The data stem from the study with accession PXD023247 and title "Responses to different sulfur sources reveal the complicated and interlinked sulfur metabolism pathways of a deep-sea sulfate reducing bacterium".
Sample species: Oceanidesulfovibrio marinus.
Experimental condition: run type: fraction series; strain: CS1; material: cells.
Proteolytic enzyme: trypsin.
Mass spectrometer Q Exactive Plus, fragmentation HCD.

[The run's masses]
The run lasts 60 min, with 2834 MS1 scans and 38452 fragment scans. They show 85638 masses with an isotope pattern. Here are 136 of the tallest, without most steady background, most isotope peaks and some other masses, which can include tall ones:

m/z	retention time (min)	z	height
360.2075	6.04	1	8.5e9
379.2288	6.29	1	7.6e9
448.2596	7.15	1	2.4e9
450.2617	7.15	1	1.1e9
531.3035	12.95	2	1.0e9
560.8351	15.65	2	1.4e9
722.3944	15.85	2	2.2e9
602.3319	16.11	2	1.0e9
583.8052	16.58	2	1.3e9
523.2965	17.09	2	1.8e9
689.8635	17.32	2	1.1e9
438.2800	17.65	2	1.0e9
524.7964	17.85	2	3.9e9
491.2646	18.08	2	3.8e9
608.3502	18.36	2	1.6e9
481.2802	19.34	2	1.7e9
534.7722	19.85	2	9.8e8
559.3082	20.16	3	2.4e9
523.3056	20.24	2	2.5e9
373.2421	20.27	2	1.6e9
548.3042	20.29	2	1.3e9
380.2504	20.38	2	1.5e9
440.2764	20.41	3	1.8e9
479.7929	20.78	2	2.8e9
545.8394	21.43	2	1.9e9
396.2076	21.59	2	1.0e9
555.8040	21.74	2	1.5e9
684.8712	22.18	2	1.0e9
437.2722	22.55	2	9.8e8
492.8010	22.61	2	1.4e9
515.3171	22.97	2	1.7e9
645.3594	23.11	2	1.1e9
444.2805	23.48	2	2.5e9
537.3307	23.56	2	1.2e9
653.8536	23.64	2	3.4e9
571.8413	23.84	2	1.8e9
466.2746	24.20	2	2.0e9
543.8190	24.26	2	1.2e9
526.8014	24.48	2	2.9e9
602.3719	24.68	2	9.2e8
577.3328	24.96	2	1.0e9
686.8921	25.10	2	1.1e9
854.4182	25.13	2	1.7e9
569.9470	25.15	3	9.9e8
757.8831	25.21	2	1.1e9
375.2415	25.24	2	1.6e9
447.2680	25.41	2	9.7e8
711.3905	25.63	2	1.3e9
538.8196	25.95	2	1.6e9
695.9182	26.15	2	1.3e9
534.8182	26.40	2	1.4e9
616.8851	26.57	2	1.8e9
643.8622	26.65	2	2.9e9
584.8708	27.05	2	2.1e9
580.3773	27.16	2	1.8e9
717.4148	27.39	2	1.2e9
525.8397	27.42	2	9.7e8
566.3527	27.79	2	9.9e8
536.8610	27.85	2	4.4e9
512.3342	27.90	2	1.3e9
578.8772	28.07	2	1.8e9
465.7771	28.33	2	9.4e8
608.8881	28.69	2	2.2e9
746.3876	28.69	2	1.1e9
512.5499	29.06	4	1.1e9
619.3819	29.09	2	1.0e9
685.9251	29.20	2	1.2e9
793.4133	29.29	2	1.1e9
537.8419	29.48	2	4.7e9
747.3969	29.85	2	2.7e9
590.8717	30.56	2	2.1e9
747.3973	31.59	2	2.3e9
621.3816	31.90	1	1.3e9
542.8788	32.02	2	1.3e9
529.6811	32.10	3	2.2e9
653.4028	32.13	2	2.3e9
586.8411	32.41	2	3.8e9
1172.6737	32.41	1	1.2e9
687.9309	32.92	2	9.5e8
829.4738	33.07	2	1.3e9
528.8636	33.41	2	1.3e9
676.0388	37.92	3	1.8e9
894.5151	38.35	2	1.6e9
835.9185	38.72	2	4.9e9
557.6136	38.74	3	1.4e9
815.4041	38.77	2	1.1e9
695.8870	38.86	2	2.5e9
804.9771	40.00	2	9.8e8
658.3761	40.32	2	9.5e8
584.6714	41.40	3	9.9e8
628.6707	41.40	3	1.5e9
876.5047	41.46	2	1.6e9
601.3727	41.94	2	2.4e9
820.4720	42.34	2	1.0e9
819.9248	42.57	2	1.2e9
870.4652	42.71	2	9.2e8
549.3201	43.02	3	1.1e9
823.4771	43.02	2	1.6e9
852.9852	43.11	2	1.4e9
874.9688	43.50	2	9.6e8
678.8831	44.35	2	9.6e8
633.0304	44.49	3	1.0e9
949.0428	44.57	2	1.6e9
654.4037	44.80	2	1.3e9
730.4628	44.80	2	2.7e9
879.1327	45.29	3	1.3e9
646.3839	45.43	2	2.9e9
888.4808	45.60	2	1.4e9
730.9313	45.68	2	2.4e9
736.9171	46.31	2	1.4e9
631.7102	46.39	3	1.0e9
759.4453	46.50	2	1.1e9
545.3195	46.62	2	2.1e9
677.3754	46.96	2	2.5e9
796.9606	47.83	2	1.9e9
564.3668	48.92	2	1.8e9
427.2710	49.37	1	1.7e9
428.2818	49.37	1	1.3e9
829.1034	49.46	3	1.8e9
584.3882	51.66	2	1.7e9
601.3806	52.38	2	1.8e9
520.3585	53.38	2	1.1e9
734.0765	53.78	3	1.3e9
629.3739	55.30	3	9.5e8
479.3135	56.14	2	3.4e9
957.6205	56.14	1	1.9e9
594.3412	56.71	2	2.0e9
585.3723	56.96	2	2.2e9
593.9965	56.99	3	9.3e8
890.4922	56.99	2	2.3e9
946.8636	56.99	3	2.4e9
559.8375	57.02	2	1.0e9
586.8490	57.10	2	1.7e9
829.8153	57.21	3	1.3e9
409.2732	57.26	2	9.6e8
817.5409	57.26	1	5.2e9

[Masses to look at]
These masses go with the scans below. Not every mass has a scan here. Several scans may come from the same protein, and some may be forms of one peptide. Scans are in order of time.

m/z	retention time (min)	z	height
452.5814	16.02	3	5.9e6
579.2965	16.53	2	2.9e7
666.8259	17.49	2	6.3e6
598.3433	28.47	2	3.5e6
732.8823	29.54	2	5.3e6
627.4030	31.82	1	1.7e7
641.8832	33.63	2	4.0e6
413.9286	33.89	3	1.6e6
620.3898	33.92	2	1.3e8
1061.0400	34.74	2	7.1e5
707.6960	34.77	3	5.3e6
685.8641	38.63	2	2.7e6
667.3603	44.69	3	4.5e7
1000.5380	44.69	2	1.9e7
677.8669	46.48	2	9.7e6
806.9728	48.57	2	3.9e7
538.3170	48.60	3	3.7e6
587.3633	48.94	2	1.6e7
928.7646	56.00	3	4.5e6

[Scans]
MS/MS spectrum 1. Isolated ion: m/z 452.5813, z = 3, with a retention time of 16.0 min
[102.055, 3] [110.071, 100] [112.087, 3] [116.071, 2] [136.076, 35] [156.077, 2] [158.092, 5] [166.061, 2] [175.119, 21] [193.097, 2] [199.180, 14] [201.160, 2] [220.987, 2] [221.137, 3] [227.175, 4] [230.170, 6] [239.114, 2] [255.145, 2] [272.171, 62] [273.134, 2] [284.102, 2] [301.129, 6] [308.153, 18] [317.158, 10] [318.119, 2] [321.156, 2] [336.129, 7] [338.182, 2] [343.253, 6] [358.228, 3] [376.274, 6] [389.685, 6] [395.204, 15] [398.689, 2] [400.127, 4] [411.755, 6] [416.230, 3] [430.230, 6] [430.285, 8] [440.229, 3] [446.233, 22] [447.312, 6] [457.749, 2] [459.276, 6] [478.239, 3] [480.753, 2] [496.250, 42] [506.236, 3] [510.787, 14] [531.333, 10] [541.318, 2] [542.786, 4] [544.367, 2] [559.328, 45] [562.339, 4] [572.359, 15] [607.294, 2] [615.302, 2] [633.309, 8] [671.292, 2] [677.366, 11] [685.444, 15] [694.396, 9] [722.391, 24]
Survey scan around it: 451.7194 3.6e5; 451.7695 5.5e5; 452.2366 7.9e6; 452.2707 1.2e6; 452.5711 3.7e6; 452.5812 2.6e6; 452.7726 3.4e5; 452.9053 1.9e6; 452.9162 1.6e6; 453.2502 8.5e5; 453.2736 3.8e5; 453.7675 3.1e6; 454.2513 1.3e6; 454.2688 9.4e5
Labelled peaks: y(1)+ 175.119, y(2)+ 272.171, y(5)+ 671.292, b(2)+ 358.228, b(3)+ 459.276, b(4)+ 572.359, b(5)+ 685.444, b(6)++ 411.755, b(8)++ 542.786, y(1)-NH3+ 158.092, y(2)-NH3+ 255.145, y(5)-CH4SO+ 607.294, y(7)-H2O++ 440.229, a(4)+ 544.367, HM(+15.99)D internal 400.127, immonium H 110.071, immonium R-NH3 112.087, intact tag 230.170
Likeliest peptide: (+229.16)-GATLIHM(+15.99)DPR, very high, 99%
Protein: Formate dehydrogenase-N subunit alpha (fdnG, A0A6P1ZH23)
Probable co-eluting peptide: (+229.16)-LSEYHTGYR, 3+, precursor 452.24. Ions: y(2)+ 338.182, y(3)+ 395.204, b(2)+ 430.285, y(4)+ 496.250, b(3)+ 559.328, y(5)+ 633.309, b(4)+ 722.391

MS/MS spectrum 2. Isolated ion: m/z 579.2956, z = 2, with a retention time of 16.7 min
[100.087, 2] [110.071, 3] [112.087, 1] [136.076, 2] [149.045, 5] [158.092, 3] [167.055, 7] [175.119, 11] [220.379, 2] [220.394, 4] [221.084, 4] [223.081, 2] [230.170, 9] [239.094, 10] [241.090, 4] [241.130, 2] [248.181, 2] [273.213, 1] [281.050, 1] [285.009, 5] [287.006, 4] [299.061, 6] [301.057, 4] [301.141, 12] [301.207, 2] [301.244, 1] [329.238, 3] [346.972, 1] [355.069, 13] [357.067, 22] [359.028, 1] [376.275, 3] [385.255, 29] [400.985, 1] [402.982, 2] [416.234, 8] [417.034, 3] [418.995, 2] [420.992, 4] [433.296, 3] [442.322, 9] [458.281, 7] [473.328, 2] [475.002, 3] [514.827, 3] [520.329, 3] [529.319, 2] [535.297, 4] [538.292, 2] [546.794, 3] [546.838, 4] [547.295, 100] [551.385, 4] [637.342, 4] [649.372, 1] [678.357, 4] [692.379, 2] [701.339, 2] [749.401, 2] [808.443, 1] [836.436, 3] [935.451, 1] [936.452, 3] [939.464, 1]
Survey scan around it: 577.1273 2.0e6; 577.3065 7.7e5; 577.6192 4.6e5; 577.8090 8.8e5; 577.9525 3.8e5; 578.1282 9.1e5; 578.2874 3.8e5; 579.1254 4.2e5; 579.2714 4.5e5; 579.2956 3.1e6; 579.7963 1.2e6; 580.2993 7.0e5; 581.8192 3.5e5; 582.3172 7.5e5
Labelled peaks: y(1)+ 175.119, b(1)+ 301.207, b(2)+ 416.234, b(3)+ 529.319, b(4)+ 692.379, b(5)+ 749.401, b(6)+ 836.436, y(1)-NH3+ 158.092, y(6)-CH4SO+ 678.357, a(1)+ 273.213, a(6)+ 808.443, parent-CH4SO++ 547.295, immonium R-NH3 112.087, immonium Y 136.076, intact tag 230.170
Likeliest peptide: (+229.16)-ADLYGSM(+15.99)R, high, 90%
Protein: Formate dehydrogenase-N subunit alpha (fdnG, A0A6P1ZH23)

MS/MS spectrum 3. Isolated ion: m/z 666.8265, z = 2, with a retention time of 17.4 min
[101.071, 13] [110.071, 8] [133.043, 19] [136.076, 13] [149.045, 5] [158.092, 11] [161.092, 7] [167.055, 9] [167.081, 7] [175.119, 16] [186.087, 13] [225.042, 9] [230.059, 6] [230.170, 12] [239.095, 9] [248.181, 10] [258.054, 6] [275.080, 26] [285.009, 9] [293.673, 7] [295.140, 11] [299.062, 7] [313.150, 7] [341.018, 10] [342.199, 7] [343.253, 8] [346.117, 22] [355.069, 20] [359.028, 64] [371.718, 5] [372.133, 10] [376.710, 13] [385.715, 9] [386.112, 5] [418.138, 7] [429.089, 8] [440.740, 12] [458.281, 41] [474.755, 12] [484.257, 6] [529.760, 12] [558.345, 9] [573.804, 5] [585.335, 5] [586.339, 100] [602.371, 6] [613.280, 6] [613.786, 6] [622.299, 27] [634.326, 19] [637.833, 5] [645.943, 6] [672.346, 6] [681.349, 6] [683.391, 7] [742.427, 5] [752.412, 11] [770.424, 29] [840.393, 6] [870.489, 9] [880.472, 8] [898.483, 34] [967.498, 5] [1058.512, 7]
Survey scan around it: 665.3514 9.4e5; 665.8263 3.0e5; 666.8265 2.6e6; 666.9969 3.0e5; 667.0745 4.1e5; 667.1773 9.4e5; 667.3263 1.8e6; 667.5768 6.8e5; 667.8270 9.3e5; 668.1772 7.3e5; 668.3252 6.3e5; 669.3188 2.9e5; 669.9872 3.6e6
Labelled peaks: y(2)+ 161.092, b(1)+ 343.253, b(2)+ 458.281, b(3)+ 586.339, b(4)+ 683.391, b(5)+ 770.424, b(6)+ 898.483, b(7)+ 1058.512, y(4)-NH3+ 418.138, b(5)-H2O+ 752.412, b(6)-H2O+ 880.472, a(3)+ 558.345, a(5)+ 742.427, a(6)+ 870.489, QPS-H2O internal 295.140, QPS internal 313.150, C(+57.02)NA internal 346.117, immonium Q 101.071, immonium C(cam) 133.043, intact tag 230.170
Likeliest peptide: (+229.16)-LDQPSQC(+57.02)NAA, very high, 99%
Protein: LysR family transcriptional regulator (DQK91_17605, A0A6P1ZCC3)

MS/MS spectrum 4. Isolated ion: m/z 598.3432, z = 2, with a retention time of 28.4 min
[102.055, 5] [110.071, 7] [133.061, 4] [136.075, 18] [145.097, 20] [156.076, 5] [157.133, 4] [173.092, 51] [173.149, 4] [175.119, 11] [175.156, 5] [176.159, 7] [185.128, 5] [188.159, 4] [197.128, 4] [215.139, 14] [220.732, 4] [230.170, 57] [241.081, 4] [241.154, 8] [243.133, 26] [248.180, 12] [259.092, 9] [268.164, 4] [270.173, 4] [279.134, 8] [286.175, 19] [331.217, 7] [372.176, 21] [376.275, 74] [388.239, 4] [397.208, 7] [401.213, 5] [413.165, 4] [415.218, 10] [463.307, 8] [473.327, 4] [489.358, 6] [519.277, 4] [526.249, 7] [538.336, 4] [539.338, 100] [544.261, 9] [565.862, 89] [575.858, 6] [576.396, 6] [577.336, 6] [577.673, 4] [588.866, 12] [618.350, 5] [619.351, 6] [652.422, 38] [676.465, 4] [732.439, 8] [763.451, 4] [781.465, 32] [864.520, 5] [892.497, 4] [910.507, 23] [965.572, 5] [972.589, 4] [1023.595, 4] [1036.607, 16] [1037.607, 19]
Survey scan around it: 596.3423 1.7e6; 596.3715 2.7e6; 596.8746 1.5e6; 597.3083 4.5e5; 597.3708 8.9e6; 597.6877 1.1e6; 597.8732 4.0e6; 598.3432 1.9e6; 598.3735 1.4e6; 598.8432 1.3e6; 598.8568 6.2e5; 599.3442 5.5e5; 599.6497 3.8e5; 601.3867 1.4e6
Labelled peaks: y(1)+ 376.275, y(2)+ 539.338, y(3)+ 652.422, y(4)+ 781.465, y(5)+ 910.507, y(6)+ 1023.595, b(2)+ 173.092, b(3)+ 286.175, b(4)+ 415.218, b(5)+ 544.261, y(4)-H2O+ 763.451, y(5)-H2O+ 892.497, b(3)-H2O+ 268.164, b(4)-H2O+ 397.208, b(5)-H2O+ 526.249, a(2)+ 145.097, AL-CO internal 157.133, AL internal 185.128, LE-CO internal 215.139, EE-H2O internal 241.081, LE internal 243.133, EE internal 259.092, LEE internal 372.176, immonium E 102.055, immonium Y 136.075, intact tag 230.170
Likeliest peptide: TALEEIYK(+229.16), very high, 99%
Protein: Formate dehydrogenase-N subunit alpha (fdnG, A0A6P1ZH23)

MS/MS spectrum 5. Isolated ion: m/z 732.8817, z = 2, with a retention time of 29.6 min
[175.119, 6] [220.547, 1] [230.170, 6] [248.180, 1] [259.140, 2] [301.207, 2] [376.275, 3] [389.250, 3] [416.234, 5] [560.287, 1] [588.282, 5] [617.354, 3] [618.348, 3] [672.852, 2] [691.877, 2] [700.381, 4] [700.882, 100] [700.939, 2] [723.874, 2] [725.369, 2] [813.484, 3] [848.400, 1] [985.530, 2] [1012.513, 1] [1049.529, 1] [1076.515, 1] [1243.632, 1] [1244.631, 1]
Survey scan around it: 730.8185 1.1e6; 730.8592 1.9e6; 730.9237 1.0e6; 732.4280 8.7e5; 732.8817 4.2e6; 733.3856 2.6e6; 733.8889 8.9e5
Labelled peaks: y(1)+ 175.119, y(3)+ 389.250, y(9)+ 1049.529, b(1)+ 301.207, b(2)+ 416.234, b(4)+ 588.282, b(6)+ 848.400, b(8)+ 1076.515, y(2)-NH3+ 259.140, y(7)-CH4SO+ 813.484, y(9)-CH4SO+ 985.530, b(8)-CH4SO+ 1012.513, a(4)+ 560.287, parent-CH4SO++ 700.882, parent-H2O++ 723.874, intact tag 230.170
Likeliest peptide: (+229.16)-ADGDM(+15.99)IVELTR, very high, 99%
Protein: Formate dehydrogenase-N subunit alpha (fdnG, A0A6P1ZH23)

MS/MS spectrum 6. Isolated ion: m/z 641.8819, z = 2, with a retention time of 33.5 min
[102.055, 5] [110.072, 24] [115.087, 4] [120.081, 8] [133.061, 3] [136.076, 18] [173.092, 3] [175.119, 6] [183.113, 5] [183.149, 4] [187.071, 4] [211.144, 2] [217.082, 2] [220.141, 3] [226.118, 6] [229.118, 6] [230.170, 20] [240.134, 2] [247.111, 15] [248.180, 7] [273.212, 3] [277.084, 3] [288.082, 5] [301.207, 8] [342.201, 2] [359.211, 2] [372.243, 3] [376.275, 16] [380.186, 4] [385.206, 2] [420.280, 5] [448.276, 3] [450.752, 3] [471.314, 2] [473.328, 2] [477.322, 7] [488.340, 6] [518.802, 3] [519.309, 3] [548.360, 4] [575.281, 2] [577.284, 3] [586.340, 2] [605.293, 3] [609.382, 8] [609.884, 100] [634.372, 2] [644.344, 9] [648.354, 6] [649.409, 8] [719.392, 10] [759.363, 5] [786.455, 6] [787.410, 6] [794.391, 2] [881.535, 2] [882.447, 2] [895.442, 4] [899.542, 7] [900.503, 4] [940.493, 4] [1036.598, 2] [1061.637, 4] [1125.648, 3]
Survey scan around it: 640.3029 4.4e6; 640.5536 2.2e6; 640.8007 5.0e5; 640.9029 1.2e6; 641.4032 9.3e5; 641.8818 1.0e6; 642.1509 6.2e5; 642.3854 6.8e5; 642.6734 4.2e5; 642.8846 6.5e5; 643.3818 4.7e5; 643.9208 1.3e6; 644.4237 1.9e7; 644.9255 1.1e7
Labelled peaks: no ion series assigned
Likeliest peptide: none found

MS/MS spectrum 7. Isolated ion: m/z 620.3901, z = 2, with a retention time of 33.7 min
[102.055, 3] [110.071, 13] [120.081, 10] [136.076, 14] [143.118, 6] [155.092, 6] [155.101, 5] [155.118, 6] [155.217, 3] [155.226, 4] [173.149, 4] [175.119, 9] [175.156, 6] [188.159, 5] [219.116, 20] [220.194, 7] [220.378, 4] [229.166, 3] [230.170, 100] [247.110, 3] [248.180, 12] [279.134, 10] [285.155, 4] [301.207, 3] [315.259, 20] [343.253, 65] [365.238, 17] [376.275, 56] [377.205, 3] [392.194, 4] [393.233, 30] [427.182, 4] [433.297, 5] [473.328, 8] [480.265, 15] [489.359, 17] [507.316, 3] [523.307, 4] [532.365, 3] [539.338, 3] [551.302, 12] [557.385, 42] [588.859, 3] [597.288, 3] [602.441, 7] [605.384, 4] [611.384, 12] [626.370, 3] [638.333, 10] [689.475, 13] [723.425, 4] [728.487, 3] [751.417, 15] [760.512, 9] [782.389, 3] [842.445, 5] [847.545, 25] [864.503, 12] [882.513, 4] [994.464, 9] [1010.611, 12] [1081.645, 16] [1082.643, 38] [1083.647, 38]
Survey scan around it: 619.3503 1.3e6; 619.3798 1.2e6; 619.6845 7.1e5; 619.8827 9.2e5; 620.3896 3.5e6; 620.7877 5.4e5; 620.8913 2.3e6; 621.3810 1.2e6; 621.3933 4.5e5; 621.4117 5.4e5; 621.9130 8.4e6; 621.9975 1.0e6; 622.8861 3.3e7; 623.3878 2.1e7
Labelled peaks: y(1)+ 376.275, y(2)+ 489.359, y(3)+ 602.441, y(4)+ 689.475, y(5)+ 760.512, y(6)+ 847.545, b(1)+ 393.233, b(2)+ 480.265, b(3)+ 551.302, b(4)+ 638.333, b(5)+ 751.417, b(6)+ 864.503, a(1)+ 365.238, a(3)+ 523.307, a(5)+ 723.425, parent-H2O++ 611.384, immonium Y 136.076, intact tag 230.170
Likeliest peptide: (+229.16)-YSASLLK(+229.16), very high, 99%
Protein: Formate dehydrogenase-N subunit alpha (fdnG, A0A6P1ZH23)

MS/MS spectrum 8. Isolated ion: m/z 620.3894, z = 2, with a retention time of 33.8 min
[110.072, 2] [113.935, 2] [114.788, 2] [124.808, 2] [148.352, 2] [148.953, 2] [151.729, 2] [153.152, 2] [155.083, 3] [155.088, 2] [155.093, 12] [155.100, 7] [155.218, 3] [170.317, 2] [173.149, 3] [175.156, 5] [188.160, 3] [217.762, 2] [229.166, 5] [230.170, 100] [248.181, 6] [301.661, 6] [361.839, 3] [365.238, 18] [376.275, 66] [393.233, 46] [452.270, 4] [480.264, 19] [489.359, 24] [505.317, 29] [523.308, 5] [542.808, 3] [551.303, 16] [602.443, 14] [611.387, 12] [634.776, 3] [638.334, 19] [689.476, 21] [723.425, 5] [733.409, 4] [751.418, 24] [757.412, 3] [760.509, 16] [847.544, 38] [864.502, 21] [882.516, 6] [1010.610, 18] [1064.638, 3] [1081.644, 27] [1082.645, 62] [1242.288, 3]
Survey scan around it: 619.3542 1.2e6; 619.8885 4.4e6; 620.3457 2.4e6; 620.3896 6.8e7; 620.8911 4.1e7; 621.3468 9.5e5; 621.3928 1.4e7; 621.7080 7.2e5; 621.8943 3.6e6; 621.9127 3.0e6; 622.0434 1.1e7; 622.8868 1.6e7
The same precursor as scan 7 and at about the same time. The peaks in common include that scan's b(5)+, b(6)+, y(1)+, y(2)+, y(3)+, y(4)+, y(5)+ and y(6)+.
Labelled peaks: y(1)+ 376.275, y(2)+ 489.359, y(3)+ 602.443, y(4)+ 689.476, y(5)+ 760.509, y(6)+ 847.544, b(1)+ 393.233, b(2)+ 480.264, b(3)+ 551.303, b(4)+ 638.334, b(5)+ 751.418, b(6)+ 864.502, b(5)-H2O+ 733.409, a(1)+ 365.238, a(2)+ 452.270, a(3)+ 523.308, a(5)+ 723.425, parent-H2O++ 611.387, intact tag 230.170
Likeliest peptide: (+229.16)-YSASLLK(+229.16), very high, 99%
Protein: Formate dehydrogenase-N subunit alpha (fdnG, A0A6P1ZH23)

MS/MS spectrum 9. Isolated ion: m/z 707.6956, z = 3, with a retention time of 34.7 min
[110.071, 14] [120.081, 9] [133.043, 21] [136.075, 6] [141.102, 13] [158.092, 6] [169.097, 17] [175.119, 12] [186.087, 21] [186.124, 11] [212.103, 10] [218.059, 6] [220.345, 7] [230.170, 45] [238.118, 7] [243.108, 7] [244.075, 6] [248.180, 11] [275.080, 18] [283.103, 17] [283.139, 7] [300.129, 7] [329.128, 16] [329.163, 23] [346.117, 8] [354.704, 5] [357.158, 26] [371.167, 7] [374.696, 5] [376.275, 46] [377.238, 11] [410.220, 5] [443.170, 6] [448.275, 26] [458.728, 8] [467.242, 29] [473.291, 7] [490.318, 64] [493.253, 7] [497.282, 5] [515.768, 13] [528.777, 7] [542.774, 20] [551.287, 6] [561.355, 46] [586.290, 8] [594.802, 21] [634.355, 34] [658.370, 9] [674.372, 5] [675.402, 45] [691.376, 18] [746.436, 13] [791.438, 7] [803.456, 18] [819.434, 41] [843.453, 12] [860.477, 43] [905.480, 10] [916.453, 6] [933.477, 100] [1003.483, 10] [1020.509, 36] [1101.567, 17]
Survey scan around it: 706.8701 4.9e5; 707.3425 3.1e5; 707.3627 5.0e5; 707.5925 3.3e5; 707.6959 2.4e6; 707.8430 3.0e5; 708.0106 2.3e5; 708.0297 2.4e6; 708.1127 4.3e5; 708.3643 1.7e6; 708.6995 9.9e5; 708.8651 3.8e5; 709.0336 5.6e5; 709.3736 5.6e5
Labelled peaks: y(1)+ 376.275, y(2)+ 490.318, y(3)+ 561.355, y(4)+ 675.402, y(5)+ 746.436, y(6)+ 803.456, y(7)+ 860.477, y(8)+ 1020.509, y(10)++ 594.802, b(1)+ 377.238, b(2)+ 448.275, b(3)+ 634.355, b(4)+ 691.376, b(5)+ 819.434, b(6)+ 933.477, b(8)+ 1101.567, y(2)-NH3+ 473.291, y(4)-NH3+ 658.370, y(7)-NH3+ 843.453, y(8)-NH3+ 1003.483, y(10)-NH3++ 586.290, b(6)-NH3+ 916.453, a(5)+ 791.438, a(6)+ 905.480, PA-CO internal 141.102, GQ-CO internal 158.092, PA internal 169.097, GQ internal 186.087, NP internal 212.103, C(+57.02)G internal 218.059, QN internal 243.108, C(+57.02)GG internal 275.080, NPA internal 283.139, GQN internal 300.129, PAC(+57.02) internal 329.128, AC(+57.02)GG internal 346.117, ANAN internal 371.167, NPAC(+57.02) internal 443.170, immonium F 120.081, immonium C(cam) 133.043, intact tag 230.170
Likeliest peptide: (+229.16)-FAWGQNPAC(+57.02)GGANANK(+229.16), very high, 99%
Protein: Formate dehydrogenase-N subunit alpha (fdnG, A0A6P1ZH23)

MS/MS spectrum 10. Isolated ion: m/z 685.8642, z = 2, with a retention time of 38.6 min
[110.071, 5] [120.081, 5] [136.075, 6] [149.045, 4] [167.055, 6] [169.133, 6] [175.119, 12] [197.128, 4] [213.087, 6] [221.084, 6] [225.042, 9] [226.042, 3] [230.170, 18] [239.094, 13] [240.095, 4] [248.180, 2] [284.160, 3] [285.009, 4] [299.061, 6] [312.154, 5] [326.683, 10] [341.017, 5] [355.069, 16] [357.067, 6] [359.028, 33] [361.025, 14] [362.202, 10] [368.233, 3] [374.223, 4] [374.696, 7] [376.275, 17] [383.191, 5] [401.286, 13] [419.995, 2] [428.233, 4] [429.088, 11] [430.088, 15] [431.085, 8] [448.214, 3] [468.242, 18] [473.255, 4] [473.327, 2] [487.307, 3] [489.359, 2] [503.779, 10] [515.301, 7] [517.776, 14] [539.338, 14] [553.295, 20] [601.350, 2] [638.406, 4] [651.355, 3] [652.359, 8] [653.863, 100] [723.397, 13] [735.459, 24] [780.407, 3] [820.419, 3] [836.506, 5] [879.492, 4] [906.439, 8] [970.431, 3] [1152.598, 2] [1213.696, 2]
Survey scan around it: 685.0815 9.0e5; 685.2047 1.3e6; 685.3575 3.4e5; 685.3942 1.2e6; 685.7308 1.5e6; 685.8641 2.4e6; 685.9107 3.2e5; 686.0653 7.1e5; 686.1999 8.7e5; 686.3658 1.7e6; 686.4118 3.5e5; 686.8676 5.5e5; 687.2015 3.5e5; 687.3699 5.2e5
Labelled peaks: y(1)+ 175.119, y(3)+ 401.286, y(7)+ 879.492, b(6)+ 970.431, y(6)-H2O++ 374.696, b(2)-CH4SO+ 428.233, b(6)-CH4SO+ 906.439, parent-CH4SO++ 653.863, immonium Y 136.075, intact tag 230.170
Likeliest peptide: (+229.16)-M(+15.99)DLSYDLLR, high, 90%
Protein: LysR family transcriptional regulator (DQK91_17605, A0A6P1ZCC3)

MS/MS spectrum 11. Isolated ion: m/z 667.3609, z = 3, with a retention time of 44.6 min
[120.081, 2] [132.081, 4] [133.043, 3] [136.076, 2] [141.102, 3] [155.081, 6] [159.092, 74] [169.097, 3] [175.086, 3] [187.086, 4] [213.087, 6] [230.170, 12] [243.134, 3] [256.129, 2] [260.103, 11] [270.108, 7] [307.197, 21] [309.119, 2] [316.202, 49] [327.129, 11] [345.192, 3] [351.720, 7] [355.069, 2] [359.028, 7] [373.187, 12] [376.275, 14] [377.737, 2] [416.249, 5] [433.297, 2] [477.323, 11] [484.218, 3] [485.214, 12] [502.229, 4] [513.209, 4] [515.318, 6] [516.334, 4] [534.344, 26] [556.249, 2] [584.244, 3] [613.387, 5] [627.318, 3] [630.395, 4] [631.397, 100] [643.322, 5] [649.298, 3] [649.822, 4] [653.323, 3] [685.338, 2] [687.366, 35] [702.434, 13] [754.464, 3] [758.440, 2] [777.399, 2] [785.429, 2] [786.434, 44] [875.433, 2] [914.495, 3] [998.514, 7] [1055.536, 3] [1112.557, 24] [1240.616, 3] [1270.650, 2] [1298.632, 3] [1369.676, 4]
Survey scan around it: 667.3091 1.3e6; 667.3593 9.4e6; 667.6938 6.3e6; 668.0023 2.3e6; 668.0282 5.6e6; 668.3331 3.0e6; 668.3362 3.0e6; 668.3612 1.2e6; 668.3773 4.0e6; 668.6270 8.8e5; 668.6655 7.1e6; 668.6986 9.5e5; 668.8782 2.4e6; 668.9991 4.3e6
Labelled peaks: y(1)+ 376.275, y(2)+ 477.323, y(3)+ 534.344, y(4)+ 631.397, y(4)++ 316.202, y(5)+ 702.434, y(5)++ 351.720, b(1)+ 416.249, b(2)+ 515.318, b(4)+ 687.366, b(5)+ 786.434, b(7)+ 998.514, b(8)+ 1055.536, b(9)+ 1112.557, b(10)+ 1298.632, b(11)+ 1369.676, y(3)-H2O+ 516.334, y(4)-H2O+ 613.387, y(4)-H2O++ 307.197, a(5)+ 758.440, AP-CO internal 141.102, PG internal 155.081, AP internal 169.097, PD internal 213.087, PGT internal 256.129, PDG internal 270.108, PDGG internal 327.129, PDGGW internal 513.209, PDGGWA internal 584.244, immonium W 159.092, intact tag 230.170
Likeliest peptide: (+229.16)-WVGDVPDGGWAPGTK(+229.16), very high, 99%
Protein: Formate dehydrogenase-N subunit alpha (fdnG, A0A6P1ZH23)

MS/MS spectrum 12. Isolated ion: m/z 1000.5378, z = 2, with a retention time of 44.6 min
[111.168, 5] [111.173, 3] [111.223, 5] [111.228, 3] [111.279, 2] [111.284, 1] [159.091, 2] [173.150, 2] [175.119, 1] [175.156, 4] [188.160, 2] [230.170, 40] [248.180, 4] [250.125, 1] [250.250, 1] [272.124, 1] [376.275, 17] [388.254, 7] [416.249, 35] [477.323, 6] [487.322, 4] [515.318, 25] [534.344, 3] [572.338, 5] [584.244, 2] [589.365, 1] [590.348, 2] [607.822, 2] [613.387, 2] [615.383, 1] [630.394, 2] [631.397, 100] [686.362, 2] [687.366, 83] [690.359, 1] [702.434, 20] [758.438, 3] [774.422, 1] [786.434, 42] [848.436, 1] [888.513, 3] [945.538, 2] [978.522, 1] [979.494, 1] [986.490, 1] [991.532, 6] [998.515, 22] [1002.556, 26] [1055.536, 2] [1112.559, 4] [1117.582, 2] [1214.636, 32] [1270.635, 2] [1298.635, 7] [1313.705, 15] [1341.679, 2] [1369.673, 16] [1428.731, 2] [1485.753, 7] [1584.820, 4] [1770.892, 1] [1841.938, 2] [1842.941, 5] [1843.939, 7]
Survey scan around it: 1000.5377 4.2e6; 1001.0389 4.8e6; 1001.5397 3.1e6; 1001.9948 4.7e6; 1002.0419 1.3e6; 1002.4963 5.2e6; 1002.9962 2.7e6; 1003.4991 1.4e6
The same neutral mass as scan 11, at another charge and at about the same time. Shared peaks include that scan's b(9)+, b(10)+, b(11)+, y(1)+, y(2)+, y(3)+, y(4)+ and y(5)+.
Labelled peaks: y(1)+ 376.275, y(2)+ 477.323, y(3)+ 534.344, y(4)+ 631.397, y(5)+ 702.434, y(6)+ 888.513, y(7)+ 945.538, y(8)+ 1002.556, y(9)+ 1117.582, y(10)+ 1214.636, y(10)++ 607.822, y(11)+ 1313.705, y(12)+ 1428.731, y(13)+ 1485.753, y(14)+ 1584.820, b(1)+ 416.249, b(2)+ 515.318, b(3)+ 572.338, b(4)+ 687.366, b(5)+ 786.434, b(7)+ 998.515, b(8)+ 1055.536, b(9)+ 1112.559, b(10)+ 1298.635, b(11)+ 1369.673, y(4)-H2O+ 613.387, a(1)+ 388.254, a(2)+ 487.322, a(5)+ 758.438, a(10)+ 1270.635, a(11)+ 1341.679, parent-H2O++ 991.532, VGD internal 272.124, PDGGWA internal 584.244, immonium W 159.091, intact tag 230.170
Likeliest peptide: (+229.16)-WVGDVPDGGWAPGTK(+229.16), very high, 99%
Protein: Formate dehydrogenase-N subunit alpha (fdnG, A0A6P1ZH23)

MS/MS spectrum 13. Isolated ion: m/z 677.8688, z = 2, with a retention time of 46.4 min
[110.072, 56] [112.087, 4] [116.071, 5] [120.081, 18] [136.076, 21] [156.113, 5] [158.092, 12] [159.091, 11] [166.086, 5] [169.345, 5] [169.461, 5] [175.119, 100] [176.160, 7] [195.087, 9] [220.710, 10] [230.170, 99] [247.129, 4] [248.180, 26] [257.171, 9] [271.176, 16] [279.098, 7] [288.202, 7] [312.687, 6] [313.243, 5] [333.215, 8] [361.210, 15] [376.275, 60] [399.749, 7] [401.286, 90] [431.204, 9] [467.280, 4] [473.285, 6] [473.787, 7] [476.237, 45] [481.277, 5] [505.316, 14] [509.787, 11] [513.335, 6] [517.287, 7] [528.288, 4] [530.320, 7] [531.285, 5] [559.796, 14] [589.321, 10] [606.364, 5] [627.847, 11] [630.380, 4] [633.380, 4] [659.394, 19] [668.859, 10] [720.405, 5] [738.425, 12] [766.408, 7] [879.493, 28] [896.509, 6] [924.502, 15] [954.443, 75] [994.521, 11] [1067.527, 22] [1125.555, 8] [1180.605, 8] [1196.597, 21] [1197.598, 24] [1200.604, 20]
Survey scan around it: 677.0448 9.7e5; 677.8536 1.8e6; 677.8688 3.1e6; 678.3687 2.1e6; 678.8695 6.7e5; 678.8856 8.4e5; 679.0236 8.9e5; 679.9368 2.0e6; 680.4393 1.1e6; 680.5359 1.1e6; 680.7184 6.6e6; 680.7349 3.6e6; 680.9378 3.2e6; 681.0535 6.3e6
Relative to scan 10, the neutral mass is about 15.99 Da lighter. Shared peaks include scan 10's y(1)+, y(3)+ and y(7)+. Moved by the same mass: scan 10's b(6)+ to 954.443.
Labelled peaks: y(1)+ 175.119, y(2)+ 288.202, y(3)+ 401.286, y(6)+ 766.408, y(7)+ 879.493, y(8)+ 994.521, b(1)+ 361.210, b(2)+ 476.237, b(3)+ 589.321, b(6)+ 954.443, b(7)+ 1067.527, b(8)+ 1180.605, y(1)-NH3+ 158.092, y(2)-NH3+ 271.176, a(1)+ 333.215, parent-H2O++ 668.859, YD internal 279.098, immonium R-NH3 112.087, immonium Y 136.076, intact tag 230.170
Likeliest peptide: (+229.16)-MDLSYDLLR, very high, 99%
Protein: LysR family transcriptional regulator (DQK91_17605, A0A6P1ZCC3)

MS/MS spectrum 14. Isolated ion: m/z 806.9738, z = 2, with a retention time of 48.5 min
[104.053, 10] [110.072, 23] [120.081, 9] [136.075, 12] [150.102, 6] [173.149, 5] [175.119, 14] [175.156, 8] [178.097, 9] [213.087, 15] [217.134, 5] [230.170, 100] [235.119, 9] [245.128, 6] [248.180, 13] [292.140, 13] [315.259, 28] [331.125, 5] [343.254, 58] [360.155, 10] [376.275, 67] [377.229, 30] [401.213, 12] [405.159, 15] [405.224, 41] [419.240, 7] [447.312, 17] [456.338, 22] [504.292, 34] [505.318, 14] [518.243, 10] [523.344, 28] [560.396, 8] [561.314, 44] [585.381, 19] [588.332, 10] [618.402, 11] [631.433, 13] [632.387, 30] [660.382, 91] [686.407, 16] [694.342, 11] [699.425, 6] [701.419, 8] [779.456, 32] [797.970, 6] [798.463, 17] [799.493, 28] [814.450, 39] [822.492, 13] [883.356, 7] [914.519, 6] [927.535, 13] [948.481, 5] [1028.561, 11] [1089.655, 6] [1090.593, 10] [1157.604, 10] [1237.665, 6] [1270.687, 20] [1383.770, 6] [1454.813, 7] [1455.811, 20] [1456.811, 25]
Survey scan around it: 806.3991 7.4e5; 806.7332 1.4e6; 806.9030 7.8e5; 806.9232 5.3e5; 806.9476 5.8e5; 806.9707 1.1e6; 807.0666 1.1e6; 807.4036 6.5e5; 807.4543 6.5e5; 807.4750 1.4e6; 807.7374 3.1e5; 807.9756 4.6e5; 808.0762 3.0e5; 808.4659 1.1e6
Labelled peaks: y(1)+ 376.275, y(2)+ 523.344, y(3)+ 686.407, y(4)+ 799.493, y(5)+ 914.519, y(6)+ 1028.561, y(7)+ 1157.604, y(8)+ 1270.687, b(1)+ 343.254, b(2)+ 456.338, b(3)+ 585.381, b(4)+ 699.425, b(5)+ 814.450, b(6)+ 927.535, b(7)+ 1090.593, b(8)+ 1237.665, a(1)+ 315.259, parent-H2O++ 797.970, parent-NH3++ 798.463, immonium F 120.081, immonium Y 136.075, intact tag 230.170
Likeliest peptide: (+229.16)-ILENDLYFK(+229.16), very high, 99%
Protein: Formate dehydrogenase-N subunit alpha (fdnG, A0A6P1ZH23)

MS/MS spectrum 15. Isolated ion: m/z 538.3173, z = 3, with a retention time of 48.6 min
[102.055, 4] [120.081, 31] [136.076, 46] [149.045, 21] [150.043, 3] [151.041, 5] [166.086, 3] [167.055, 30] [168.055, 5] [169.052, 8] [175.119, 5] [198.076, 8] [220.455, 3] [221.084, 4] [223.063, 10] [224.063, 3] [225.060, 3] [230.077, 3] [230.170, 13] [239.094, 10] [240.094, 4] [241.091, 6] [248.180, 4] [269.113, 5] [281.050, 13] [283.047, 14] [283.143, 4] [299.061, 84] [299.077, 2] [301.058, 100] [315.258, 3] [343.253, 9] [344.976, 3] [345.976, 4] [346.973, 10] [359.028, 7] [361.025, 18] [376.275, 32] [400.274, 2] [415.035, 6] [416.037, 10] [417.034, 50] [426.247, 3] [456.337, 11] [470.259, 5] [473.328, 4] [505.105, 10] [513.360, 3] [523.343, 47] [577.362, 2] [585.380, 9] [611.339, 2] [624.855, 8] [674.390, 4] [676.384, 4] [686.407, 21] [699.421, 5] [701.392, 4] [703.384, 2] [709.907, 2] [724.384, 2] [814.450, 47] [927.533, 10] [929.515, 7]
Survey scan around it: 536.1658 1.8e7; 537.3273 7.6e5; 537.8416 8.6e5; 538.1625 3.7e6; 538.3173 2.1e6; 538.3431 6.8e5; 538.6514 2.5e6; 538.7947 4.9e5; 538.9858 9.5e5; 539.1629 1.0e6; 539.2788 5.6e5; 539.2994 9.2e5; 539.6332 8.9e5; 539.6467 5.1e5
Same neutral mass as scan 14, in a different charge state and at about the same time. Recurring here: that scan's b(2)+, b(3)+, b(4)+, b(5)+, b(6)+, y(1)+, y(2)+ and y(3)+.
Labelled peaks: y(1)+ 376.275, y(2)+ 523.343, y(3)+ 686.407, b(1)+ 343.253, b(2)+ 456.337, b(3)+ 585.380, b(4)+ 699.421, b(5)+ 814.450, b(6)+ 927.533, a(1)+ 315.258, immonium E 102.055, immonium F 120.081, immonium Y 136.076, intact tag 230.170
Likeliest peptide: (+229.16)-ILENDLYFK(+229.16), very high, 99%
Protein: Formate dehydrogenase-N subunit alpha (fdnG, A0A6P1ZH23)

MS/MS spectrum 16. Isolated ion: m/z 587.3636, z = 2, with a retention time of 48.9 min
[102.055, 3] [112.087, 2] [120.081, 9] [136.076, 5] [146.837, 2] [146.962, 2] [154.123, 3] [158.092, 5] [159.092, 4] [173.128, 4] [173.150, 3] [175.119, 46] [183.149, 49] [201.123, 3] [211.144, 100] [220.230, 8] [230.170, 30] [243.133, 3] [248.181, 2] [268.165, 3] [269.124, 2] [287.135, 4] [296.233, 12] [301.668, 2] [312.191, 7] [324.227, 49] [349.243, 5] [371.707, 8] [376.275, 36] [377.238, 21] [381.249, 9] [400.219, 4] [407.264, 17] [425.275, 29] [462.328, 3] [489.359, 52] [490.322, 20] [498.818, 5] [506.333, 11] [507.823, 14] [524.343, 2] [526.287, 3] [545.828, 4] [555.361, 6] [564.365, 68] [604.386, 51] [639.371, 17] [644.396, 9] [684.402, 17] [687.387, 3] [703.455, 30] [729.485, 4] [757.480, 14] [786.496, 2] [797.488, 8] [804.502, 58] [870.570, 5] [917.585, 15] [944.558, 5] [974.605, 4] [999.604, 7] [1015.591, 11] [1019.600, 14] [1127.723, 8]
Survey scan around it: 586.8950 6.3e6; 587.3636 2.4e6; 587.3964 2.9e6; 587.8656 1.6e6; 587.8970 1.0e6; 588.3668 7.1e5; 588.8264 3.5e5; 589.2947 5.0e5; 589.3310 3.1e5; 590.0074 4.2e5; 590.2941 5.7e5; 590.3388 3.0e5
Labelled peaks: y(1)+ 175.119, y(6)+ 684.402, y(7)+ 797.488, b(1)+ 377.238, b(2)+ 490.322, b(4)+ 644.396, b(5)+ 757.480, b(6)+ 870.570, b(7)+ 999.604, y(1)-NH3+ 158.092, y(2)-NH3+ 287.135, y(3)-NH3+ 400.219, a(1)+ 349.243, a(2)+ 462.328, a(5)+ 729.485, immonium E 102.055, immonium R-NH3 112.087, immonium F 120.081, intact tag 230.170
Likeliest peptide: (+229.16)-FLPGILER, very high, 99%
Protein: LysR family transcriptional regulator (DQK91_17605, A0A6P1ZCC3)

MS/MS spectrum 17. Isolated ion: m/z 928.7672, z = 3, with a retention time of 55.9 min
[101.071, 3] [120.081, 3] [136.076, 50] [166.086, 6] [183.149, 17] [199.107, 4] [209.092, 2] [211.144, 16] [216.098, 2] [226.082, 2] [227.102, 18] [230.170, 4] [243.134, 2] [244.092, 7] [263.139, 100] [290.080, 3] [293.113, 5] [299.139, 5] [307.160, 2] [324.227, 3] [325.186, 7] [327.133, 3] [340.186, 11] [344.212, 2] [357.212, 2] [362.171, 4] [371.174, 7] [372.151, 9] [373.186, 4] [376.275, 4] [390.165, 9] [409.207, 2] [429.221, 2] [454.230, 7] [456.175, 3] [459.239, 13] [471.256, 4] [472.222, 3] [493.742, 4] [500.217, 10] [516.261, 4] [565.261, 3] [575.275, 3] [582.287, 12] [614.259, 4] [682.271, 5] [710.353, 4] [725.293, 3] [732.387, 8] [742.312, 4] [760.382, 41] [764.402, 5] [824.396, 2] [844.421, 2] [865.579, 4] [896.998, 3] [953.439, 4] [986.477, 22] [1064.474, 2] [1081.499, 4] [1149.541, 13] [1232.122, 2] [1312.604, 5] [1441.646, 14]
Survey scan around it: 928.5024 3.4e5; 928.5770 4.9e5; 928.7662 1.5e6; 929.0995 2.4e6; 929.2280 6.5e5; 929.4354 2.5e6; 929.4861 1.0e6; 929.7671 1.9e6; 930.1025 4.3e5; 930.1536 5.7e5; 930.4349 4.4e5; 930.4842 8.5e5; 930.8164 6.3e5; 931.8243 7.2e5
Labelled peaks: y(1)+ 166.086, y(2)+ 263.139, y(7)+ 844.421, b(1)+ 344.212, b(2)+ 459.239, b(3)+ 516.261, b(5)+ 760.382, b(7)+ 986.477, b(8)+ 1149.541, b(9)+ 1312.604, b(10)+ 1441.646, y(3)-H2O+ 373.186, a(5)+ 732.387, PL-CO internal 183.149, PE-CO internal 199.107, PE-H2O internal 209.092, PL internal 211.144, NE-CO internal 216.098, NE-H2O internal 226.082, PE internal 227.102, LE internal 243.134, NE internal 244.092, EC(+57.02) internal 290.080, EY internal 293.113, YY-CO internal 299.139, PIN internal 325.186, YY internal 327.133, EPL internal 340.186, C(+57.02)PI internal 371.174, NEQ internal 372.151, PEY internal 390.165, PINE internal 454.230, EYY internal 456.175, PLEC(+57.02) internal 500.217, PINEQ internal 582.287, PEYYE internal 682.271, PLEC(+57.02)PI internal 710.353, immonium Q 101.071, immonium F 120.081, immonium Y 136.076, intact tag 230.170
Likeliest peptide: (+229.16)-NDGPFPEYYEPLEC(+57.02)PINEQPF, very high, 99%
Protein: Formate dehydrogenase-N subunit alpha (fdnG, A0A6P1ZH23)

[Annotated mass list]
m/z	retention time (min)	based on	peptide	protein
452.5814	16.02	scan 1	(+229.16)-GATLIHM(+15.99)DPR	fdnG
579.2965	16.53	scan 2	(+229.16)-ADLYGSM(+15.99)R	fdnG
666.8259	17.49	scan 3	(+229.16)-LDQPSQC(+57.02)NAA	LysR family transcriptional regulator (A0A6P1ZCC3)
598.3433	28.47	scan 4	TALEEIYK(+229.16)	fdnG
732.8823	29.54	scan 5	(+229.16)-ADGDM(+15.99)IVELTR	fdnG
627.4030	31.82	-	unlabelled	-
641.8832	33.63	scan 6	unlabelled	-
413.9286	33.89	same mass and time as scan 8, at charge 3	(+229.16)-YSASLLK(+229.16)	fdnG
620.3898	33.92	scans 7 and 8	(+229.16)-YSASLLK(+229.16)	fdnG
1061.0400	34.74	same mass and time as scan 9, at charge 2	(+229.16)-FAWGQNPAC(+57.02)GGANANK(+229.16)	fdnG
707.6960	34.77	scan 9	(+229.16)-FAWGQNPAC(+57.02)GGANANK(+229.16)	fdnG
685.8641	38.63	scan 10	(+229.16)-M(+15.99)DLSYDLLR	LysR family transcriptional regulator (A0A6P1ZCC3)
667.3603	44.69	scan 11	(+229.16)-WVGDVPDGGWAPGTK(+229.16)	fdnG
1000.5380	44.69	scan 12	(+229.16)-WVGDVPDGGWAPGTK(+229.16)	fdnG
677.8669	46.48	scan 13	(+229.16)-MDLSYDLLR	LysR family transcriptional regulator (A0A6P1ZCC3)
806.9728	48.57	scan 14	(+229.16)-ILENDLYFK(+229.16)	fdnG
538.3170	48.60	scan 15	(+229.16)-ILENDLYFK(+229.16)	fdnG
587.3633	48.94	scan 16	(+229.16)-FLPGILER	LysR family transcriptional regulator (A0A6P1ZCC3)
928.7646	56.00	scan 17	(+229.16)-NDGPFPEYYEPLEC(+57.02)PINEQPF	fdnG

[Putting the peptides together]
- Scans 1, 2, 4, 5, 7, 8, 9, 11, 12, 14, 15 and 17: 9 peptides of Formate dehydrogenase-N subunit alpha (fdnG, A0A6P1ZH23). These scans cover residues 248-257, 265-272, 287-295, 381-388, 500-506, 548-563, 639-649, 798-812 and 831-851 of its 1004 residues.
- Scans 3, 10, 13 and 16: 3 peptides of LysR family transcriptional regulator (DQK91_17605, A0A6P1ZCC3). These scans cover residues 1-9, 105-112 and 286-295 of its 295 residues.